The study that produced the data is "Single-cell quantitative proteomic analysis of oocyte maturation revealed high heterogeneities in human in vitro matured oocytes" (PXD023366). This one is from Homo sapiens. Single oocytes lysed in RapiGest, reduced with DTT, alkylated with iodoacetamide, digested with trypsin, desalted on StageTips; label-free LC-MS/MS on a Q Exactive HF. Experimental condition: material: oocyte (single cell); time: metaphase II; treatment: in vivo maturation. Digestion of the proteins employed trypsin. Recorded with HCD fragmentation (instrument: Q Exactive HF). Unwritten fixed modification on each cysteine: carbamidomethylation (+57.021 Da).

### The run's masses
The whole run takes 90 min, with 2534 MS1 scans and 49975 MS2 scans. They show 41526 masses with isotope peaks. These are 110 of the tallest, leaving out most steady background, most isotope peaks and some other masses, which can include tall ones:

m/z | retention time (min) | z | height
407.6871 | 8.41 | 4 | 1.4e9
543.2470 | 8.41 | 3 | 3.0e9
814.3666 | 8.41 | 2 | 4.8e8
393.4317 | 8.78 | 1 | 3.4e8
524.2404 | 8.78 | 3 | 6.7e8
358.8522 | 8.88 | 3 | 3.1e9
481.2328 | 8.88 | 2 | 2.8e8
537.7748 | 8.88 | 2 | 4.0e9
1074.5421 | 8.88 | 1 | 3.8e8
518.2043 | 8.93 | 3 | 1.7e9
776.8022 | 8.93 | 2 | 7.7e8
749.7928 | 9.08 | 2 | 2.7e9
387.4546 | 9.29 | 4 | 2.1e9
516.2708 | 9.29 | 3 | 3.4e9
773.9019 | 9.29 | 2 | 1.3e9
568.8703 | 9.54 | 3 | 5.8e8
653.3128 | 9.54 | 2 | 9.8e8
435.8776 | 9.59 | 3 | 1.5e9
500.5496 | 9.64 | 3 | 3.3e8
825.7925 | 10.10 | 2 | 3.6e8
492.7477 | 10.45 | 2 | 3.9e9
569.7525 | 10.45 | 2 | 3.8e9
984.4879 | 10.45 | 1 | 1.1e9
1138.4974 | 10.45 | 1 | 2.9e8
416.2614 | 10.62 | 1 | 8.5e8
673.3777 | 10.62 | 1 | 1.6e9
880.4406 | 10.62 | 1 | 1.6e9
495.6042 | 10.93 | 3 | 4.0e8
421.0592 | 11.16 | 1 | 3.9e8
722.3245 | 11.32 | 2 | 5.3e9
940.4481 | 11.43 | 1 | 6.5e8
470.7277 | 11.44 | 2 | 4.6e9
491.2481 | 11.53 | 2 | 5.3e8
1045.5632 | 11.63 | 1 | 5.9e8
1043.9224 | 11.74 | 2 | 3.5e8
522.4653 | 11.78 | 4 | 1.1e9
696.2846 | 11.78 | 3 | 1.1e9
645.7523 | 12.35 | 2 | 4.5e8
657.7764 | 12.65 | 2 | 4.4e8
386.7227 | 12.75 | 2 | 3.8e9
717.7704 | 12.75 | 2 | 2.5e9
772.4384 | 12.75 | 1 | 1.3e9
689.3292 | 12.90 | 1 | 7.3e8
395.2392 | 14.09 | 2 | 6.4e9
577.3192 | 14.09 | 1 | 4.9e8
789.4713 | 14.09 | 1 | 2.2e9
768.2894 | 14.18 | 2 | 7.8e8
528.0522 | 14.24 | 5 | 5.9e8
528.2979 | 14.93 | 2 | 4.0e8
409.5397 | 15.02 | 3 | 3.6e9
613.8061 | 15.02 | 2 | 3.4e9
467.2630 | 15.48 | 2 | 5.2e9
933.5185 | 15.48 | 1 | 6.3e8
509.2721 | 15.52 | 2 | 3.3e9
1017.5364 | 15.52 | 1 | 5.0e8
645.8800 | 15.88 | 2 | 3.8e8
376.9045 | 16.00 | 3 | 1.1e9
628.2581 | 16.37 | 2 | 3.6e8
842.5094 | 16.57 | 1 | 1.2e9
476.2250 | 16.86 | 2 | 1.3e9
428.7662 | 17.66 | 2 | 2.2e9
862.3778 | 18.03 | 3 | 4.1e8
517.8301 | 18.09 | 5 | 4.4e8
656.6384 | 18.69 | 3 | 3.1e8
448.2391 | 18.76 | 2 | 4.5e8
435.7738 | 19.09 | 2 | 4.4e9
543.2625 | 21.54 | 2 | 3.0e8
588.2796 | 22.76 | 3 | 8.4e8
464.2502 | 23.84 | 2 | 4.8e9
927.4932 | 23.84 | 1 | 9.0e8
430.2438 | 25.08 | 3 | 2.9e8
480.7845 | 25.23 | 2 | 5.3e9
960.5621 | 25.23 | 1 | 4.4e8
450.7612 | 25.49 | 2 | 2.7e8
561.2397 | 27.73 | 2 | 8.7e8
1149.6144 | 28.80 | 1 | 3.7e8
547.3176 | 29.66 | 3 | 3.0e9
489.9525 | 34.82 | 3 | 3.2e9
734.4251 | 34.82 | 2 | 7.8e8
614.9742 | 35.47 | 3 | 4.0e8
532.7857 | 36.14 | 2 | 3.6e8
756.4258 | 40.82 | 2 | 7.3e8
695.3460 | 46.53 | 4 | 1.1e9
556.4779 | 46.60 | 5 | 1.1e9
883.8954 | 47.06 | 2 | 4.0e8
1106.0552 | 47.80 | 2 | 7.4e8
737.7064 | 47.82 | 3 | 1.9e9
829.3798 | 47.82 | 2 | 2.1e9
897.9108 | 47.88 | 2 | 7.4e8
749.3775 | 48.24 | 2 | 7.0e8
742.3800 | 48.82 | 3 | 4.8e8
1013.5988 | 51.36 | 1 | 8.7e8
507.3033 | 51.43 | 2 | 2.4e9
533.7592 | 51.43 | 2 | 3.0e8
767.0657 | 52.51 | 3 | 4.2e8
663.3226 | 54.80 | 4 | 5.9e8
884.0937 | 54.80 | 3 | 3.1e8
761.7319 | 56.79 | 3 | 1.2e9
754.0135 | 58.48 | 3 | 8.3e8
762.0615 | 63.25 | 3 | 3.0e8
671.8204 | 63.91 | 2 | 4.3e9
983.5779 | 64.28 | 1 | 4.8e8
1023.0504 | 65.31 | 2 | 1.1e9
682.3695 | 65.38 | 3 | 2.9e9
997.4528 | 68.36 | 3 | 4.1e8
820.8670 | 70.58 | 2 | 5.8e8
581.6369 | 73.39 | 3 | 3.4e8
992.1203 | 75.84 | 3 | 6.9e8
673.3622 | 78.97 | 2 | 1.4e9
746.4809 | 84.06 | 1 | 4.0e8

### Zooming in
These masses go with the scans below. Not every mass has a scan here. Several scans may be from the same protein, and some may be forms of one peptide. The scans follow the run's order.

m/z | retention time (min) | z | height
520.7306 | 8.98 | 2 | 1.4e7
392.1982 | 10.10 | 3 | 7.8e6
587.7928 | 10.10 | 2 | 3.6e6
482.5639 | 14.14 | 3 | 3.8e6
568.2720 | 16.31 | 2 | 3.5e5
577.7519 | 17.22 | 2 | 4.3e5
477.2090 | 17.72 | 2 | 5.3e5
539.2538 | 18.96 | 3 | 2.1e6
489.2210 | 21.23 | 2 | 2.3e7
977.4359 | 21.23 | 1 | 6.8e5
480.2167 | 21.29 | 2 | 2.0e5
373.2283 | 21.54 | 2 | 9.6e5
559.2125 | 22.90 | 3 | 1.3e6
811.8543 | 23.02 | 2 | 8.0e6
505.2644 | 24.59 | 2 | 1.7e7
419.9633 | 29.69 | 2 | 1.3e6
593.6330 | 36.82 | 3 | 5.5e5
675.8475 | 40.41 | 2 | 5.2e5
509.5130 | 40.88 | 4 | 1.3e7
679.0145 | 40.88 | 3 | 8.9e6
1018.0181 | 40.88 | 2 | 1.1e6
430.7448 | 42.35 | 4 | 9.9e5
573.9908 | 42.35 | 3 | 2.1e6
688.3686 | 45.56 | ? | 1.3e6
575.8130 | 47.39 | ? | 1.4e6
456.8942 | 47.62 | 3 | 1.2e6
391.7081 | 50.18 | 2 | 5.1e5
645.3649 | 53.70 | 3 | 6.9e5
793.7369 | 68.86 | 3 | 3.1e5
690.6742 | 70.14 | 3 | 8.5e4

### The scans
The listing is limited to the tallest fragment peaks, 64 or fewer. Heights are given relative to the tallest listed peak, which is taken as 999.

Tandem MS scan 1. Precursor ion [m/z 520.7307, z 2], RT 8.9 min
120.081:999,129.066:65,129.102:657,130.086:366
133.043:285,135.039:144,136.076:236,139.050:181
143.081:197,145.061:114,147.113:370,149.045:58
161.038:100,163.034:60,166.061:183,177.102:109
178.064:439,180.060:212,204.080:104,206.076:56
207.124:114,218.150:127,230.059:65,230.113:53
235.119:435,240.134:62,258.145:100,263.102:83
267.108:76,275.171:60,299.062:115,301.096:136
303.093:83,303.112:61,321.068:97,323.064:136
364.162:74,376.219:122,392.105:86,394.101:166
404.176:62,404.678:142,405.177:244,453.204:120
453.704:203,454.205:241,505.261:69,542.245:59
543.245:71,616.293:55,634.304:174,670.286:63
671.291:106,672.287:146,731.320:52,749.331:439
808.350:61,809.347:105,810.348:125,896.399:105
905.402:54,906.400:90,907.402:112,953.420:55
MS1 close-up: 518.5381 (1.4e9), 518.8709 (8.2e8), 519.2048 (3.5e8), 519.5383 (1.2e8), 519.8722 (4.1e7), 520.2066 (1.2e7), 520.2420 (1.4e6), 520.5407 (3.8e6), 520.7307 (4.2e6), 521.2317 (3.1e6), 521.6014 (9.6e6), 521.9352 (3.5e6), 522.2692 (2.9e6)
Interpreted peaks: F immonium (120.081); y1-H2O+ (129.102); y1-NH3+ (130.086); b2+ (145.061); y1+ (147.113); y2-NH3+ (258.145); y2+ (275.171); y3+ (376.219); y4+ (505.261); y5-H2O+ (616.293); y5+ (634.304); y6-H2O+ (731.320); y6+ (749.331); y7+ (896.399); y8+ (953.420)
Candidates, best first:
1. SGFDEETQK 99%

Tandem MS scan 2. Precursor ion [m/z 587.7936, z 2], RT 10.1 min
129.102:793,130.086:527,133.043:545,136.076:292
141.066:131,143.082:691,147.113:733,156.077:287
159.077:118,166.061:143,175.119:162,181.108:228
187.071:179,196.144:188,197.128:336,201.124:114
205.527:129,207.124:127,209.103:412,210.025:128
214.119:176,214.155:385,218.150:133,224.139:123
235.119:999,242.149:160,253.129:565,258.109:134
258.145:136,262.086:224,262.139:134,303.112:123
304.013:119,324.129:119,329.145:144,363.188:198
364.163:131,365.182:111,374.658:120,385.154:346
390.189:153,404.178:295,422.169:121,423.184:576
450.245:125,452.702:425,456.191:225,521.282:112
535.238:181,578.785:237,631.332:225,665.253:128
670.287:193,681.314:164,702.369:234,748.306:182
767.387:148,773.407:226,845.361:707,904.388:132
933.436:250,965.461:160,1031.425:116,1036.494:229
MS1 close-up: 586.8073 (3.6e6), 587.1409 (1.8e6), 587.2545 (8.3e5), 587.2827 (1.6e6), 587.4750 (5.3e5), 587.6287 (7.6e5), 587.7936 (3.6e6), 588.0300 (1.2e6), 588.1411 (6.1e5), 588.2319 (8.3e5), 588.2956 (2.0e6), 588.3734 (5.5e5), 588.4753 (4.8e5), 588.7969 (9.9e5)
Interpreted peaks: C(cam) immonium (133.043); y1+ (156.077); a2+ (214.155); b2-H2O+ (224.139); y2-H2O+ (235.119); b2+ (242.149); y2+ (253.129); internal-CAA (303.112); b3-NH3+ (385.154); y3+ (390.189); internal-ALQH (450.245); b4-NH3+ (456.191); precursor-H2O++ (578.785); y5+ (631.332); y6+ (702.369); b7-H2O+ (767.387); y7+ (773.407); y8+ (933.436)
Candidates, best first:
1. QLCAALQHPH 99%

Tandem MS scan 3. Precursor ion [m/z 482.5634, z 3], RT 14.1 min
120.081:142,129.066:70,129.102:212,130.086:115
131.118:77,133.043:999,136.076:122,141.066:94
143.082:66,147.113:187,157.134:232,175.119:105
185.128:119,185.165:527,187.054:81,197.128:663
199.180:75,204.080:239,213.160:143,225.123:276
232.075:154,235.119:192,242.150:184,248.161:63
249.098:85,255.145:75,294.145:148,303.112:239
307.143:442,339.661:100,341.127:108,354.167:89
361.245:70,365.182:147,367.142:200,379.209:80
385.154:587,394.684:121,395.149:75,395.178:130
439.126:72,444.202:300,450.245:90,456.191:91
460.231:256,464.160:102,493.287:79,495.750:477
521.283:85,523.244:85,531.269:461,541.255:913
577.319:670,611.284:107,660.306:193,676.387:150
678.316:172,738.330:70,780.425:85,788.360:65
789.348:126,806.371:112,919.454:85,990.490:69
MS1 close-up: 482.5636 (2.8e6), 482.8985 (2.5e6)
Interpreted peaks: y1-H2O+ (129.102); y1-NH3+ (130.086); C(cam) immonium (133.043); internal-AA (143.082); y1+ (147.113); internal-AL-CO (157.134); internal-AL (185.128); a2+ (197.128); internal-CA-CO (204.080); b2+ (225.123); internal-CA (232.075); internal-HP (235.119); internal-LQ (242.150); internal-CAA (303.112); y2+ (307.143); y5++ (339.661); b3-H2O+ (367.142); internal-LQH (379.209); b3+ (385.154); internal-PHC (395.149); y6-NH3++ (395.178); y3+ (444.202); internal-ALQH (450.245); b4+ (456.191); y7++ (460.231); y8++ (495.750); y4-H2O+ (523.244); y9++ (531.269); y4+ (541.255); y10++ (611.284); y5+ (678.316); y6-NH3+ (789.348); y6+ (806.371); y7+ (919.454); y8+ (990.490)
Candidates, best first:
1. [Gln->pyro-Glu]-QLCAALQHPHCK 99%

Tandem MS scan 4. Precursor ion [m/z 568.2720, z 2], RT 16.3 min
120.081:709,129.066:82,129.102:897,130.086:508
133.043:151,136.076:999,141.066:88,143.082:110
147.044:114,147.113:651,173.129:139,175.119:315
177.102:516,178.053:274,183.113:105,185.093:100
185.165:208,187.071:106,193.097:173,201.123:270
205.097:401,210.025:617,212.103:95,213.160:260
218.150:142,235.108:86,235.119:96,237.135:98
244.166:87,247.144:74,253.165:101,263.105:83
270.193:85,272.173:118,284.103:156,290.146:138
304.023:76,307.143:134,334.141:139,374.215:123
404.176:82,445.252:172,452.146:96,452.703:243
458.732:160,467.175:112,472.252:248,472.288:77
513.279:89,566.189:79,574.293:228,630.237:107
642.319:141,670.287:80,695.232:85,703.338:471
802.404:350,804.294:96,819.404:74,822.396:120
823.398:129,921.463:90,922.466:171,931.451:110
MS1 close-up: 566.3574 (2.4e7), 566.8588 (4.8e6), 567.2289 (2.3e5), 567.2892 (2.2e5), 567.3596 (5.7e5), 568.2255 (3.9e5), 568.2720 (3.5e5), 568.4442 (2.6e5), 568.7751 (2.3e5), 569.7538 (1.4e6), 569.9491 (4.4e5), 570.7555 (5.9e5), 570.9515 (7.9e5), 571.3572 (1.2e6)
Interpreted peaks: F immonium (120.081); y1+ (175.119); a2+ (177.102); b2+ (205.097); b3+ (334.141); y4+ (374.215); y5+ (445.252); y6+ (574.293); y7+ (703.338); y8+ (802.404); y9+ (931.451)
Candidates, best first:
1. GFEVEEAGAAR 99%

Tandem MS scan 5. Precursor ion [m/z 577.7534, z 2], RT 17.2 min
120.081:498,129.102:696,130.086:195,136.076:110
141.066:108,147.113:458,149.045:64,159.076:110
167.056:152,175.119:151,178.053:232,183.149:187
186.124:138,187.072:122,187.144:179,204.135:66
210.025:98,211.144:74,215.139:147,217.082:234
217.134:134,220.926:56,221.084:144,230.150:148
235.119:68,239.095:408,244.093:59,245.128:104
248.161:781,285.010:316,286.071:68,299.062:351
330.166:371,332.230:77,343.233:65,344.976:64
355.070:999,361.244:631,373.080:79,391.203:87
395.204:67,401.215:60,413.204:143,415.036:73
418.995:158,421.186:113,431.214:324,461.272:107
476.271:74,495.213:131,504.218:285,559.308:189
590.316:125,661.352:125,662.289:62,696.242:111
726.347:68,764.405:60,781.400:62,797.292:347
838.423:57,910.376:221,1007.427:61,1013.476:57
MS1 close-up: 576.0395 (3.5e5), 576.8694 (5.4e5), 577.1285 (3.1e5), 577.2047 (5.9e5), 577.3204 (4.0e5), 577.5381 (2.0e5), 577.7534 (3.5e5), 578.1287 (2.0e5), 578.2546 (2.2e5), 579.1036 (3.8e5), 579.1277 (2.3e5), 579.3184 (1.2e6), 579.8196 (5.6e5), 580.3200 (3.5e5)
Interpreted peaks: F immonium (120.081); y1-H2O+ (129.102); y1-NH3+ (130.086); y1+ (147.113); y2-H2O+ (186.124); y2+ (204.135); a2+ (217.134); b2+ (245.128); y4+ (421.186); y9-H2O++ (495.213); y9++ (504.218); y6+ (696.242); y7+ (797.292); y8+ (910.376); y9+ (1007.427)
Candidates, best first:
1. FPLTCDGCGK 99%

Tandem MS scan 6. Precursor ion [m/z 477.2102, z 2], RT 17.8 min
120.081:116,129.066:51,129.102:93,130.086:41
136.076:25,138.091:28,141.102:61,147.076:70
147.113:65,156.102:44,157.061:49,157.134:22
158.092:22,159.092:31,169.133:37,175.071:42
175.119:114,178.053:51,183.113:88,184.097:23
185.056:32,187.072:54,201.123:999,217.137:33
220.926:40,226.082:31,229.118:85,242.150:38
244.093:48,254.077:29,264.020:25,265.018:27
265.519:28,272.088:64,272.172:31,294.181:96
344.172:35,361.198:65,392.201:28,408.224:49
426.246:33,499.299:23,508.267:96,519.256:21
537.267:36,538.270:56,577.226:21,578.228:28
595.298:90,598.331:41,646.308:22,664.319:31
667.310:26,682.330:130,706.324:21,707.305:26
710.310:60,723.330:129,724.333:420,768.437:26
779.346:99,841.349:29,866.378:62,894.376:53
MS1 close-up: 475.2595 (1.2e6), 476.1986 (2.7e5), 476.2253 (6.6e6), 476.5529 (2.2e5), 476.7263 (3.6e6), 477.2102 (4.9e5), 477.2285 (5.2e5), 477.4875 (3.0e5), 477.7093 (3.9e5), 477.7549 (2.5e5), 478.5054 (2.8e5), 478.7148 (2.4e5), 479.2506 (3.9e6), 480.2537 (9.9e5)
Interpreted peaks: F immonium (120.081); a2+ (147.076); b2-H2O+ (157.061); y1-NH3+ (158.092); W immonium (159.092); b2+ (175.071); y1+ (175.119); a3+ (244.093); b3-H2O+ (254.077); b3+ (272.088); y2-NH3+ (344.172); y2+ (361.198); y3+ (508.267); y4+ (595.298); y5-H2O+ (664.319); y5+ (682.330); y6+ (779.346); y7+ (866.378)
Candidates, best first:
1. SSD[Dehydrated]SSFWR 85%
2. other 15%

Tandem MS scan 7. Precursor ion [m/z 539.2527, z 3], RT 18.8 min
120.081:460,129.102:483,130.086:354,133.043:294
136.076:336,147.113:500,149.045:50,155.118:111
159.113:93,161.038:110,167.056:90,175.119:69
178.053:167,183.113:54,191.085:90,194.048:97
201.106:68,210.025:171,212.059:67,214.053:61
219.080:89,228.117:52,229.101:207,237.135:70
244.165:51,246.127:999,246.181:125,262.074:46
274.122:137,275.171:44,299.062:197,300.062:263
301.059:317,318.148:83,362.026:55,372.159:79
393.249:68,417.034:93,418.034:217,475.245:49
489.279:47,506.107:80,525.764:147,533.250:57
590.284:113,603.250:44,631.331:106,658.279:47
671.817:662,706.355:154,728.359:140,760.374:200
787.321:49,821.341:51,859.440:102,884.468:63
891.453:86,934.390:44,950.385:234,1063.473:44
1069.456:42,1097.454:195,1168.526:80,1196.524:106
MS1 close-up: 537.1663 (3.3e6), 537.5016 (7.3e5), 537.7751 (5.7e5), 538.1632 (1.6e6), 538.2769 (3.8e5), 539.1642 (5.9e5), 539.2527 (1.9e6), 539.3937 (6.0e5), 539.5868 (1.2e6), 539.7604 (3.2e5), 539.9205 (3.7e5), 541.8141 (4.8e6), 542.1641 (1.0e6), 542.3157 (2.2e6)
Interpreted peaks: F immonium (120.081); y1-H2O+ (129.102); y1-NH3+ (130.086); a1+ (133.043); Y immonium (136.076); y1+ (147.113); a2+ (246.127); y2+ (246.181); b2+ (274.122); y3+ (393.249); y8++ (525.764); precursor-H2O+++ (533.250); y9++ (590.284); b9-H2O++ (603.250); y10++ (671.817); y11++ (728.359)
Candidates, best first:
1. CLYENREEEFVK 99%

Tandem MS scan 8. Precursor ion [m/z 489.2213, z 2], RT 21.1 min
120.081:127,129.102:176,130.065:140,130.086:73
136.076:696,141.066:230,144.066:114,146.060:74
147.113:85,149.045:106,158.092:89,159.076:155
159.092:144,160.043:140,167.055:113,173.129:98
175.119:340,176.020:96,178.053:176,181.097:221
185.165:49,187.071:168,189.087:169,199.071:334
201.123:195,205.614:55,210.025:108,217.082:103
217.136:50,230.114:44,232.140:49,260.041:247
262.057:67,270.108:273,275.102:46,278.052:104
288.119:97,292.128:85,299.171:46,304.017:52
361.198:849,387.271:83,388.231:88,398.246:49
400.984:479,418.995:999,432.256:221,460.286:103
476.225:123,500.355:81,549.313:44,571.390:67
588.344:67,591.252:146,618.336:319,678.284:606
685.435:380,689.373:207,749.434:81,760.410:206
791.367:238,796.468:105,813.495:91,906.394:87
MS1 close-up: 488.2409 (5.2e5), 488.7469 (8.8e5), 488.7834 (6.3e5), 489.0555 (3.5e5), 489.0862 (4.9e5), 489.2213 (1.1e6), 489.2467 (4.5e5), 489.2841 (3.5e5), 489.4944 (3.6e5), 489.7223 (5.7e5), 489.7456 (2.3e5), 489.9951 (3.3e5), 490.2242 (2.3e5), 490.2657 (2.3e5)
Interpreted peaks: y1-NH3+ (158.092); a2+ (159.076); W immonium (159.092); y1+ (175.119); b2+ (187.071); y2+ (361.198); y3+ (476.225); y4+ (591.252); y5+ (678.284); y6+ (791.367); y7+ (906.394)
Candidates, best first:
1. ADLSDDWR 99%
Further peaks fit a co-eluting peptide: DTAAWTVGR, charge 2, m/z 488.75; its peaks: b2+ (217.082); y2+ (232.140); b3+ (288.119); y4+ (432.256); y5+ (618.336); y6+ (689.373); y7+ (760.410)

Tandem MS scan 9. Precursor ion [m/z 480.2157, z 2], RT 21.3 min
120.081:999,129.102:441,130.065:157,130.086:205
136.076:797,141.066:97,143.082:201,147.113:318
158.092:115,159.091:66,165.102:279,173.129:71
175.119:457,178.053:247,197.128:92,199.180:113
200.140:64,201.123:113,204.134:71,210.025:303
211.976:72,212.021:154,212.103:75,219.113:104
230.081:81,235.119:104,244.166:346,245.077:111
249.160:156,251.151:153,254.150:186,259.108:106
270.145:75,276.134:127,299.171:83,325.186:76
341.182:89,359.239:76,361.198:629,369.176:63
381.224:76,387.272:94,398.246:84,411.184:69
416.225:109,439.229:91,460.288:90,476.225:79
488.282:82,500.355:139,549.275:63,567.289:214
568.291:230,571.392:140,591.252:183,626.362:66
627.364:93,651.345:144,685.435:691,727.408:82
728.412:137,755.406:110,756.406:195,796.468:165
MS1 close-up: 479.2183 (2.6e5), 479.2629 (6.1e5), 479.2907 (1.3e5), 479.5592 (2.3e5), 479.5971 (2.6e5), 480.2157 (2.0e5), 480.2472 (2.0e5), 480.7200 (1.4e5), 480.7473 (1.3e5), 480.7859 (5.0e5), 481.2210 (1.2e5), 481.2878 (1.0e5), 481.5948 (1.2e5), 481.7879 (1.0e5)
Interpreted peaks: a2+ (141.066); y1-NH3+ (158.092); W immonium (159.091); y1+ (175.119); a3+ (254.150); a4+ (341.182); y2+ (361.198); b4+ (369.176); y3+ (476.225); y4+ (591.252)
Candidates, best first:
1. AD[Dehydrated]LSDDWR 20%
2. ADLS[Dehydrated]DDWR 15%
3. other 65%

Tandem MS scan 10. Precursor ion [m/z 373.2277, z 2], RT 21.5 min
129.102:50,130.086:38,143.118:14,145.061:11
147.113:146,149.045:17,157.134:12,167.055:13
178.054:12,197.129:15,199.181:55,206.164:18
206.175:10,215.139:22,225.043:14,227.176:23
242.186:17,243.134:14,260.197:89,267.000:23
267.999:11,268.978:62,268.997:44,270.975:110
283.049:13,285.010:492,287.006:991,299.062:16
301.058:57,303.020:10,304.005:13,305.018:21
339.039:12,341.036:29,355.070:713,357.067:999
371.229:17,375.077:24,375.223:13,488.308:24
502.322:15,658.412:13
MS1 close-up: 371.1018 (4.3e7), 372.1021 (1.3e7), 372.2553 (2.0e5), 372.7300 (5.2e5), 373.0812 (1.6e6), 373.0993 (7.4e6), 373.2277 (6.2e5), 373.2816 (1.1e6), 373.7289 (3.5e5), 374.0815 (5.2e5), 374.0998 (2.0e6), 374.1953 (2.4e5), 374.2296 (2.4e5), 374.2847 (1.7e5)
Interpreted peaks: y1-H2O+ (129.102); y1-NH3+ (130.086); b2+ (145.061); y1+ (147.113); y2-H2O+ (242.186); y2+ (260.197); b4+ (371.229); y3+ (375.223); y4+ (488.308); y6+ (658.412)
Candidates, best first:
1. SGIIDLK 90%

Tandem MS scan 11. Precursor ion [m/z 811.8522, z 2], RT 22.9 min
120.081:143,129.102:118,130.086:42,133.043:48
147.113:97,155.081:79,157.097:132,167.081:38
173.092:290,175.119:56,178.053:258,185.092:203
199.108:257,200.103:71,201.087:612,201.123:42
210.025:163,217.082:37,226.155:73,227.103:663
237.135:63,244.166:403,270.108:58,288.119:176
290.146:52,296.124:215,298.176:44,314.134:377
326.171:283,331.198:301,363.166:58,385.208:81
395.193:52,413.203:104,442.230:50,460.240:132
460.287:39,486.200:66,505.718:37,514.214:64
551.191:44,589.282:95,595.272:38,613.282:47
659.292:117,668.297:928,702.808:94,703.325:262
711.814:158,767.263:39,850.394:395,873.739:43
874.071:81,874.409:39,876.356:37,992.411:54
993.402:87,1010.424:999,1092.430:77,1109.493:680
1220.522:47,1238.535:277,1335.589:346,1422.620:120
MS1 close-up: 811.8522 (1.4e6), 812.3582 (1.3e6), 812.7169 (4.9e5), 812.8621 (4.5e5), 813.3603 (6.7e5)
Interpreted peaks: F immonium (120.081); y1-H2O+ (129.102); y1-NH3+ (130.086); C(cam) immonium (133.043); y1+ (147.113); internal-SP-CO (157.097); internal-SP-H2O (167.081); a2+ (173.092); internal-SP (185.092); internal-PE-CO (199.108); b2+ (201.087); internal-ES (217.082); y2-H2O+ (226.155); internal-PE (227.103); y2+ (244.166); b3-H2O+ (270.108); b3+ (288.119); internal-ESP-H2O (296.124); internal-ESP (314.134); internal-PEV (326.171); y3+ (331.198); internal-SPEV (413.203); y4-H2O+ (442.230); y4+ (460.240); internal-PEVC (486.200); y8++ (505.718); b5+ (514.214); internal-CFNE (551.191); y5+ (589.282); b6-H2O+ (595.272); b6+ (613.282); y11-H2O++ (659.292); y11++ (668.297); y12-H2O++ (702.808); y6+ (703.325); y12++ (711.814); y7+ (850.394); y8-H2O+ (992.411); y8-NH3+ (993.402); y8+ (1010.424); y9+ (1109.493); y10-H2O+ (1220.522); y10+ (1238.535); y11+ (1335.589); y12+ (1422.620)
Candidates, best first:
1. AESPEVCFNEESPK 99%

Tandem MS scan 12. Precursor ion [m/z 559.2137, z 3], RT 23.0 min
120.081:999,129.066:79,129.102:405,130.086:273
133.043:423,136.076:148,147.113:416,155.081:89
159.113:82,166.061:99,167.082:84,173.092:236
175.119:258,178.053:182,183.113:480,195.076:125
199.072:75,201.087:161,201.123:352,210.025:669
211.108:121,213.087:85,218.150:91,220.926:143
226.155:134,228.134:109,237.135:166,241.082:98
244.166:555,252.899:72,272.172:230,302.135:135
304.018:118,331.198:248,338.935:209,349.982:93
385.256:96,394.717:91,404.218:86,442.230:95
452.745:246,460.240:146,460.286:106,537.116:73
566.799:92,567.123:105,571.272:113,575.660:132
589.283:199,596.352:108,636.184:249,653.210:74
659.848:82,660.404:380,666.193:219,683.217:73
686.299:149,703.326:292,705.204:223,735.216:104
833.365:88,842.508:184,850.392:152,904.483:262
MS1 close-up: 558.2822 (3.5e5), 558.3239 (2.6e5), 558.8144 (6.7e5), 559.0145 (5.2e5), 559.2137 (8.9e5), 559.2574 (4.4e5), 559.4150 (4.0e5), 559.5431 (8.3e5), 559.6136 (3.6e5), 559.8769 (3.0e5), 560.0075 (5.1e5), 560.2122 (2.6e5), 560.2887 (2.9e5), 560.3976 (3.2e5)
Relative to scan 11, this peptide measures about 52.93 Da heavier. The peaks in common include scan 11's b2+, y1+, y2+, y3+, y4+, y5+, y6+ and y7+.
Interpreted peaks: F immonium (120.081); y1-H2O+ (129.102); y1-NH3+ (130.086); C(cam) immonium (133.043); y1+ (147.113); a2+ (173.092); b2+ (201.087); y2-H2O+ (226.155); y2+ (244.166); y3+ (331.198); y4-H2O+ (442.230); y4+ (460.240); b5+ (567.123); y5-H2O+ (571.272); y5+ (589.283); b6+ (666.193); y6-NH3+ (686.299); y6+ (703.326); y7-NH3+ (833.365); y7+ (850.392)
Candidates, best first:
1. AESPEVCFNEESPK + an iron(III) ion in place of three protons (+52.911 Da) (site open) 90%

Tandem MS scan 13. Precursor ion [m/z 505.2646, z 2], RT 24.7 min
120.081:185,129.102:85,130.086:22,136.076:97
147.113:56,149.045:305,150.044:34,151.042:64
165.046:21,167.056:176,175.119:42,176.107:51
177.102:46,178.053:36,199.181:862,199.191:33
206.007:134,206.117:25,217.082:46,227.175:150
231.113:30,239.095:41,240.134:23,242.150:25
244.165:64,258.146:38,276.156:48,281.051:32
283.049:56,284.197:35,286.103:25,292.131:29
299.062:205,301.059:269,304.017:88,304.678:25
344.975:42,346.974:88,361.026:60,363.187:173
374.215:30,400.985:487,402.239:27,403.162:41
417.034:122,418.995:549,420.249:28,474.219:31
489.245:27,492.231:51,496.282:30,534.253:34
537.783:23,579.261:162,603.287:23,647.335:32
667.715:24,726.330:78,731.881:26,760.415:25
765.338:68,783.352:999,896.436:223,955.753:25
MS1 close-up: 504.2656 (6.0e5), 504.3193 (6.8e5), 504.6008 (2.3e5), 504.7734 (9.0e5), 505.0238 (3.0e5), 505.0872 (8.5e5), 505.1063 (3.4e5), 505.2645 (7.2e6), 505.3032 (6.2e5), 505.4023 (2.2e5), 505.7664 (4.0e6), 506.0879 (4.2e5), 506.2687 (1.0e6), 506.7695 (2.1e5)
Interpreted peaks: F immonium (120.081); y1-H2O+ (129.102); y1-NH3+ (130.086); y1+ (147.113); a2+ (199.181); internal-SE (217.082); b2+ (227.175); y2-H2O+ (258.146); y2+ (276.156); b3+ (284.197); internal-GFS (292.131); y3+ (363.187); y4-H2O+ (474.219); y4+ (492.231); y5+ (579.261); b6+ (647.335); y6+ (726.330); y7-H2O+ (765.338); y7+ (783.352); y8+ (896.436)
Candidates, best first:
1. LLGFSESEK 99%

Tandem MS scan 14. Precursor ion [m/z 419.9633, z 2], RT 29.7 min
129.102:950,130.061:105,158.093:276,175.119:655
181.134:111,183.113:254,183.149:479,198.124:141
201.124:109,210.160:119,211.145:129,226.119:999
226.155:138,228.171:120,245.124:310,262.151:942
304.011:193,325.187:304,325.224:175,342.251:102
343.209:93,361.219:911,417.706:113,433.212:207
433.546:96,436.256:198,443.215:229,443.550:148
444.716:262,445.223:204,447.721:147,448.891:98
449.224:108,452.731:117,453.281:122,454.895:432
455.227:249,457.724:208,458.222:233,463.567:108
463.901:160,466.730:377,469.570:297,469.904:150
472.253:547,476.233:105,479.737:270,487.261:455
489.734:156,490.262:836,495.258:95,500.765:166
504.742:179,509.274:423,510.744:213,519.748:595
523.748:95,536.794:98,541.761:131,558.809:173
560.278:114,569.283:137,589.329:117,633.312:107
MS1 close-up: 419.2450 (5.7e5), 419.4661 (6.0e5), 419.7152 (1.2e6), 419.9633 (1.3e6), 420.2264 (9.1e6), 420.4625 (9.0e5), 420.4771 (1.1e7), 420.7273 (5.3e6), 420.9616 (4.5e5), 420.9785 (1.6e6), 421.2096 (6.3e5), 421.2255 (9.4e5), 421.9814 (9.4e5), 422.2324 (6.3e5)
Interpreted peaks: none
Candidates, best first: no confident match

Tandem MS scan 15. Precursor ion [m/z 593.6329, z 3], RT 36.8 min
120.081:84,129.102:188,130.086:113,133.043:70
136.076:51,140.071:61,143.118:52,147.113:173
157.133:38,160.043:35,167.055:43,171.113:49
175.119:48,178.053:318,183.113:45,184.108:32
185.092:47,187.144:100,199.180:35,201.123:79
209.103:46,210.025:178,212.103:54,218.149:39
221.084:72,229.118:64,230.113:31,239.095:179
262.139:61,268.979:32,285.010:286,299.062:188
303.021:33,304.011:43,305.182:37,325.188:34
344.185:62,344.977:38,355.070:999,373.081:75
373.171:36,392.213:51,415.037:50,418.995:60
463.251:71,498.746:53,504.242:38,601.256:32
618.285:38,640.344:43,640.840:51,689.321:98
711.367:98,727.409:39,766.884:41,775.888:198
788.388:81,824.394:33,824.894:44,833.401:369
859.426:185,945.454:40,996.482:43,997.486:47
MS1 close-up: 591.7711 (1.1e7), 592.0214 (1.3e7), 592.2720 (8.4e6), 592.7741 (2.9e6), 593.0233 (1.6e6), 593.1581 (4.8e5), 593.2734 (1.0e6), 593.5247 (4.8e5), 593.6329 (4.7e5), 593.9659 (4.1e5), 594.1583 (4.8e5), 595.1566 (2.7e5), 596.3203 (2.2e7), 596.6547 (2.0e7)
Interpreted peaks: y1-H2O+ (129.102); y1-NH3+ (130.086); y1+ (147.113); y2-NH3+ (201.123); y2+ (218.149); y12++ (711.367)
Candidates, best first:
1. DEIRHDSTNHKLDAK 35%
2. other 65%

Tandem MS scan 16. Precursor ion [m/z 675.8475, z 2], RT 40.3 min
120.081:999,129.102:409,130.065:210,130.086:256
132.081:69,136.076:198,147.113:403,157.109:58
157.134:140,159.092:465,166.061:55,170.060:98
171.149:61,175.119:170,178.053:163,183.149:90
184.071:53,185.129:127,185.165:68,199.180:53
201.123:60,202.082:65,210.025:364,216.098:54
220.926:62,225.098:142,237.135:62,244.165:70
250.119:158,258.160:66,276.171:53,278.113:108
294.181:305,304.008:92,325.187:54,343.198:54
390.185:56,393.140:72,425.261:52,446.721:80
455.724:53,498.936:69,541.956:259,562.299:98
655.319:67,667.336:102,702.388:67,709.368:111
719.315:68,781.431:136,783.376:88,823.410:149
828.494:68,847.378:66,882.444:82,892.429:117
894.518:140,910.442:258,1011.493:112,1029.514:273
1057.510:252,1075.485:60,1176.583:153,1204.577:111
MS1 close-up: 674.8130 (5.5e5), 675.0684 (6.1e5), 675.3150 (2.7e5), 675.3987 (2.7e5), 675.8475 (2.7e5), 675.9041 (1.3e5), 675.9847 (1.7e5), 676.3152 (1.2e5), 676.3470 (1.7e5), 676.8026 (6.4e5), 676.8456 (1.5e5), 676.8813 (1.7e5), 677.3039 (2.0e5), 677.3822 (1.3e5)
Interpreted peaks: F immonium (120.081); y1-H2O+ (129.102); y1-NH3+ (130.086); Y immonium (136.076); y1+ (147.113); internal-NS-H2O (184.071); internal-NS (202.082); y2-H2O+ (276.171); y2+ (294.181); b7-H2O++ (446.721); b7++ (455.724); b4+ (562.299); precursor-NH3++ (667.336); b5+ (709.368); b6+ (823.410); a7+ (882.444); b7-H2O+ (892.429); b7+ (910.442); a8+ (1029.514); b8+ (1057.510); y9-H2O+ (1176.583); b9+ (1204.577)
Candidates, best first:
1. REIYFNSFFK 99%

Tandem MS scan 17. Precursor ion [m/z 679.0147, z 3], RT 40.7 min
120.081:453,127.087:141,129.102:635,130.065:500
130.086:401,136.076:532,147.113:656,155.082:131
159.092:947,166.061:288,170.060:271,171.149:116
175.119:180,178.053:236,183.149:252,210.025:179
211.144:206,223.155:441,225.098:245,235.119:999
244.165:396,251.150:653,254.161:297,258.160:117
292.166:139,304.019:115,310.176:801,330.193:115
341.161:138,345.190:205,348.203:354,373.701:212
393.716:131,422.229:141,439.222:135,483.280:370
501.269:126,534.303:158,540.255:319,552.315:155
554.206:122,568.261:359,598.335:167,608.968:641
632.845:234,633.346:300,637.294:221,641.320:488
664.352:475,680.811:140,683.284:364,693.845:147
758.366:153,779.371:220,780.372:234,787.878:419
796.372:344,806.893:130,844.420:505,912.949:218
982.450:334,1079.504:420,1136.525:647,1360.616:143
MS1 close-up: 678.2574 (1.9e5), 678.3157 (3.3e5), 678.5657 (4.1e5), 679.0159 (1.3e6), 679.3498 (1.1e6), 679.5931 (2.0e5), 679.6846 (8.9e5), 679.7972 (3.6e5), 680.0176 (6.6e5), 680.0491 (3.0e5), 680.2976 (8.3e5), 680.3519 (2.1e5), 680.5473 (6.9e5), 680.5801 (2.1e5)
Interpreted peaks: internal-GP-CO (127.087); y1-H2O+ (129.102); y1-NH3+ (130.086); Y immonium (136.076); y1+ (147.113); internal-GP (155.082); W immonium (159.092); a2+ (183.149); b2+ (211.144); internal-HL-CO (223.155); internal-SH (225.098); internal-PH (235.119); internal-HL (251.150); y2-H2O+ (292.166); y2+ (310.176); b3-H2O+ (330.193); internal-GPW (341.161); b3+ (348.203); y3+ (439.222); y8++ (540.255); y4+ (568.261); y15+++ (608.968); y10++ (637.294); y16+++ (641.320); y11++ (680.811); y5+ (683.284); y13-NH3++ (779.371); y13++ (787.878); y6+ (796.372); y14++ (844.420); y15++ (912.949); y7+ (982.450); y8+ (1079.504); y9+ (1136.525); y11+ (1360.616)
Candidates, best first:
1. IPHLTISHGPWIDEEYK 99%

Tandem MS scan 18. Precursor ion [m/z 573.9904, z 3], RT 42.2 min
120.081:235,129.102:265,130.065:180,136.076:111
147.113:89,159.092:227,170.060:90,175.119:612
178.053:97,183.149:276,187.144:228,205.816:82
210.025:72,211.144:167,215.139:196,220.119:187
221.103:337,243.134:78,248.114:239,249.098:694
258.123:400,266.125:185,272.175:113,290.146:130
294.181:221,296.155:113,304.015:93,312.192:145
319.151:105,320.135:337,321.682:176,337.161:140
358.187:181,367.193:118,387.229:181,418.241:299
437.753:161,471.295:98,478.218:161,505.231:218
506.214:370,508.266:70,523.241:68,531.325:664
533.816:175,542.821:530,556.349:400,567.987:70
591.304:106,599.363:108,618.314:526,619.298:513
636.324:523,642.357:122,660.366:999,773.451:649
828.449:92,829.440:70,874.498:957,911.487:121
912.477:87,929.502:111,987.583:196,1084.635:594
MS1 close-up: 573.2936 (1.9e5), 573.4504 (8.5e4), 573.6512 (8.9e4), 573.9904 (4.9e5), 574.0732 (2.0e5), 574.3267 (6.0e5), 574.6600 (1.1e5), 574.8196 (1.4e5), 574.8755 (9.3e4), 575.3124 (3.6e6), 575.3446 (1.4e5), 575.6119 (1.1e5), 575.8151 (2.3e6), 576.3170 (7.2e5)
Interpreted peaks: W immonium (159.092); y1+ (175.119); internal-LP-CO (183.149); internal-LT-CO (187.144); internal-LP (211.144); internal-LT (215.139); internal-IE (243.134); b2-H2O+ (248.114); b2-NH3+ (249.098); internal-AW (258.123); b2+ (266.125); y2+ (290.146); internal-PLT-H2O (294.181); internal-PLT (312.192); b3-H2O+ (319.151); b3-NH3+ (320.135); y5-H2O++ (321.682); b3+ (337.161); b6-H2O++ (358.187); b6++ (367.193); y6++ (387.229); y3+ (418.241); y7++ (437.753); b4-H2O+ (505.231); b4-NH3+ (506.214); internal-HAWL (508.266); b4+ (523.241); y4+ (531.325); y9-H2O++ (533.816); y9++ (542.821); precursor-H2O+++ (567.987); y10++ (599.363); b5-H2O+ (618.314); b5-NH3+ (619.298); b5+ (636.324); y5-H2O+ (642.357); y5+ (660.366); y6+ (773.451); b7-H2O+ (828.449); b7-NH3+ (829.440); y7+ (874.498); b8-H2O+ (929.502); y8+ (987.583); y9+ (1084.635)
Candidates, best first:
1. QHAWLPLTIEIKDR 99%

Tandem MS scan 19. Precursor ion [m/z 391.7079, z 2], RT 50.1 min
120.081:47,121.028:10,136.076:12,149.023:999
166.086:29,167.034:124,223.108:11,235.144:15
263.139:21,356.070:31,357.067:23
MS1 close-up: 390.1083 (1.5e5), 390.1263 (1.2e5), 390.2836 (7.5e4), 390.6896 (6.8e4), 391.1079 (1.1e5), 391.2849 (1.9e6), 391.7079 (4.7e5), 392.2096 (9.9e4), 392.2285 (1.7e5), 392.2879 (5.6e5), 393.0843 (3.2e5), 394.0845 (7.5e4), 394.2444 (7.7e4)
Interpreted peaks: F immonium (120.081); Y immonium (136.076); y1+ (166.086); y2+ (223.108); a2+ (235.144); b2+ (263.139)
Candidates, best first:
1. VYVPTGF 60%
2. other 40%

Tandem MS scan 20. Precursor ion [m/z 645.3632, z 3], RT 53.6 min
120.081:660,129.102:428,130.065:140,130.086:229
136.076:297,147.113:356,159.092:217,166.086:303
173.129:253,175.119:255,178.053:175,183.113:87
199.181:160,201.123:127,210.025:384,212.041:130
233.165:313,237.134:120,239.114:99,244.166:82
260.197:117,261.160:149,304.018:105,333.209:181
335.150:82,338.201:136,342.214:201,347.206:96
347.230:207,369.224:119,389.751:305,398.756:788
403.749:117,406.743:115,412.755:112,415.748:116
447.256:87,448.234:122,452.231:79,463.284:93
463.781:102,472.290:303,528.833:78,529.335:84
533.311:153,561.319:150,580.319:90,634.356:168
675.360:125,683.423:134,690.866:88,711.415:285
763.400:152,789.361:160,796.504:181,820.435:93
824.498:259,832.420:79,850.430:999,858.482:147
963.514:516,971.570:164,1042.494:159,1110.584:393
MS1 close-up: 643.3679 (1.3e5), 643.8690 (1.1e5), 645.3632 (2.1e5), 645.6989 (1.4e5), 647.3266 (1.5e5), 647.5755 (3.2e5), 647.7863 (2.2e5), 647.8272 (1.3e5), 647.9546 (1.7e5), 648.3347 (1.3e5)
Interpreted peaks: F immonium (120.081); y1-H2O+ (129.102); y1-NH3+ (130.086); y1+ (147.113); W immonium (159.092); internal-SL-CO (173.129); internal-SL-H2O (183.113); internal-SL (201.123); internal-IF-CO (233.165); y2+ (260.197); internal-IF (261.160); b6-H2O++ (347.206); y3+ (347.230); b7-H2O++ (403.749); b7++ (412.755); y4+ (533.311); b5-H2O+ (580.319); y5+ (634.356); a6+ (683.423); b6+ (711.415); y6+ (763.400); a7+ (796.504); b7+ (824.498); y7-H2O+ (832.420); y7+ (850.430); y8+ (963.514); b8+ (971.570); y9+ (1110.584)
Candidates, best first:
1. ERKPSLIFLSETWSLK 99%

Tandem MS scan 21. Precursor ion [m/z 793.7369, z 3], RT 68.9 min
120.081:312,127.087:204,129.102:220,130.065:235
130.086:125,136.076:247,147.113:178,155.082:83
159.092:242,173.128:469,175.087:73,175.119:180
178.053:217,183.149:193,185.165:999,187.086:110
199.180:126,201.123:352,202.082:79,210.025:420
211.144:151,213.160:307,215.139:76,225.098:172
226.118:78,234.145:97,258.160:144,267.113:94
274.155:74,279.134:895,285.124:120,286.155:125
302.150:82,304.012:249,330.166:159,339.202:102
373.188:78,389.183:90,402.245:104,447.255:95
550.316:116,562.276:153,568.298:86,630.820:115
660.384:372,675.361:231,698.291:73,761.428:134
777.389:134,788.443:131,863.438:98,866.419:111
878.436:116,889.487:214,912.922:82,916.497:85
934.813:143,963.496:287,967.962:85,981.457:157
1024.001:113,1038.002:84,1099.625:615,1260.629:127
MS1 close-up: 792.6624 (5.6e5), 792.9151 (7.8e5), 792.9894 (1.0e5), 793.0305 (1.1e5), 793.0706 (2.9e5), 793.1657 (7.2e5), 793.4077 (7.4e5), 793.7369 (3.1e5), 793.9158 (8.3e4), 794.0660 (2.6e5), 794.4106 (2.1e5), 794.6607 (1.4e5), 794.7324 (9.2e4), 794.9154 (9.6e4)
Interpreted peaks: a2+ (173.128); y1+ (175.119); b2+ (201.123); b3+ (330.166); y4+ (402.245); y5+ (562.276); y6+ (675.361); y7+ (788.443); y8+ (916.497)
Candidates, best first:
1. SLEIGSNKIEDAGM[Oxidation]QLLCGGLR as its M+2 isotope 90%

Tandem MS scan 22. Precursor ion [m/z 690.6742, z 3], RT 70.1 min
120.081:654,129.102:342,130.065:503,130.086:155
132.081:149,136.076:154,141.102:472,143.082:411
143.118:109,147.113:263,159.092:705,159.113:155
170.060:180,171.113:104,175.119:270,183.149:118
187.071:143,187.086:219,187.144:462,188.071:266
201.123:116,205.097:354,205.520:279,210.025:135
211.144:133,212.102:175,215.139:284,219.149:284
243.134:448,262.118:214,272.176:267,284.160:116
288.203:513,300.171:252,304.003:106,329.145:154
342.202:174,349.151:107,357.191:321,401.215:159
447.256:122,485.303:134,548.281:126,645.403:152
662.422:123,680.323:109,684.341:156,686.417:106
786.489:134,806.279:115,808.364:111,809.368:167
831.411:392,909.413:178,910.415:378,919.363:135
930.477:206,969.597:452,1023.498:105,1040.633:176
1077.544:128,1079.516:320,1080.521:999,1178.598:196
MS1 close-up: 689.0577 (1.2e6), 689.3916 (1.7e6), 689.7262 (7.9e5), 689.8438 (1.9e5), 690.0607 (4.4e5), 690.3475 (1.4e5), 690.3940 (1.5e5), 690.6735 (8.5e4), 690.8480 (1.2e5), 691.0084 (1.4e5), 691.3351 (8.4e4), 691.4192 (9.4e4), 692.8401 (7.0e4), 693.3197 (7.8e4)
Interpreted peaks: F immonium (120.081); Y immonium (136.076); b2+ (143.082); W immonium (159.092); y1+ (175.119); y2+ (288.203); b4+ (329.145); internal-GIW (357.191); y6+ (684.341); y7+ (831.411); y8+ (930.477); y9+ (1077.544); y10+ (1178.598)
Candidates, best first:
1. AAEGIWTYTFVFSHGDLR 99%

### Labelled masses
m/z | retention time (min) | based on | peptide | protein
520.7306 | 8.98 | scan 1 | SGFDEETQK | NLRP9
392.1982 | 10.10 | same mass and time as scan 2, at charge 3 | QLCAALQHPH | NLRP9
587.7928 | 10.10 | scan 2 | QLCAALQHPH | NLRP9
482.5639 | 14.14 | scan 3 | [Gln->pyro-Glu]-QLCAALQHPHCK | NLRP9
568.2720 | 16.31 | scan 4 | GFEVEEAGAAR | ADAMTS17
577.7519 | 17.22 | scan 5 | FPLTCDGCGK | TRAF2
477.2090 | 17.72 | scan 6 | SSD[Dehydrated]SSFWR | TCL1A
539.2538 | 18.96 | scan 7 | CLYENREEEFVK | NLRP11
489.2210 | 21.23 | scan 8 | ADLSDDWR | NLRP9
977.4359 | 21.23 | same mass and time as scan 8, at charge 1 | ADLSDDWR | NLRP9
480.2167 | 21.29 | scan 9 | AD[Dehydrated]LSDDWR (only a guess) | NLRP9, if the peptide is right
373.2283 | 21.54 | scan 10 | SGIIDLK | NFS1
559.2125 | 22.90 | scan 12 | AESPEVCFNEESPK with an iron(III) ion in place of three protons (+52.911 Da); the site is not settled | AFM
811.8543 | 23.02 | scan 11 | AESPEVCFNEESPK | AFM
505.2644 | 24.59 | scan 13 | LLGFSESEK | NLRP9
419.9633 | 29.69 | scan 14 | no label | -
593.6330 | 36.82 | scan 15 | DEIRHDSTNHKLDAK (only a guess) | -
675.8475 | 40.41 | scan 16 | REIYFNSFFK | NLRP11
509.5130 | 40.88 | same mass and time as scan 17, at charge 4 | IPHLTISHGPWIDEEYK | NLRP9
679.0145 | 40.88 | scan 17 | IPHLTISHGPWIDEEYK | NLRP9
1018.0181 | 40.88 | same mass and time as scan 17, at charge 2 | IPHLTISHGPWIDEEYK | NLRP9
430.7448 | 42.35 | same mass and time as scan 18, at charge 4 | QHAWLPLTIEIKDR | TCL1A
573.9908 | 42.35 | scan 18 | QHAWLPLTIEIKDR | TCL1A
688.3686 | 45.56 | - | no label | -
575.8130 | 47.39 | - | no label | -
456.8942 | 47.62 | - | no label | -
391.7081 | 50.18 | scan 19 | VYVPTGF (uncertain) | EPHX1, if the peptide is right
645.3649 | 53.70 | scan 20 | ERKPSLIFLSETWSLK | NLRP11
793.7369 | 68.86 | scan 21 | SLEIGSNKIEDAGM[Oxidation]QLLCGGLR as its M+2 isotope | NLRP11
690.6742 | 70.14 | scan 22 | AAEGIWTYTFVFSHGDLR | NLRP9

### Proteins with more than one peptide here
- Scans 1, 2, 3, 8, 13, 17 and 22: 7 peptides of NACHT, LRR and PYD domains-containing protein 9 (NLRP9, Q7RTR0). These scans cover residues 241-248, 295-303, 399-416, 875-886, 952-960 and 969-985 of its 991 residues. Scan 9 may belong here too.
- Scans 6 and 18: 2 peptides of T-cell leukemia/lymphoma protein 1A (TCL1A, P56279). These scans cover residues 31-44 and 86-93 of its 114 residues.
- Scans 7, 16, 20 and 21: 4 peptides of NACHT, LRR and PYD domains-containing protein 11 (NLRP11, P59045). These scans cover residues 305-314, 548-559, 864-885 and 971-986 of its 1033 residues.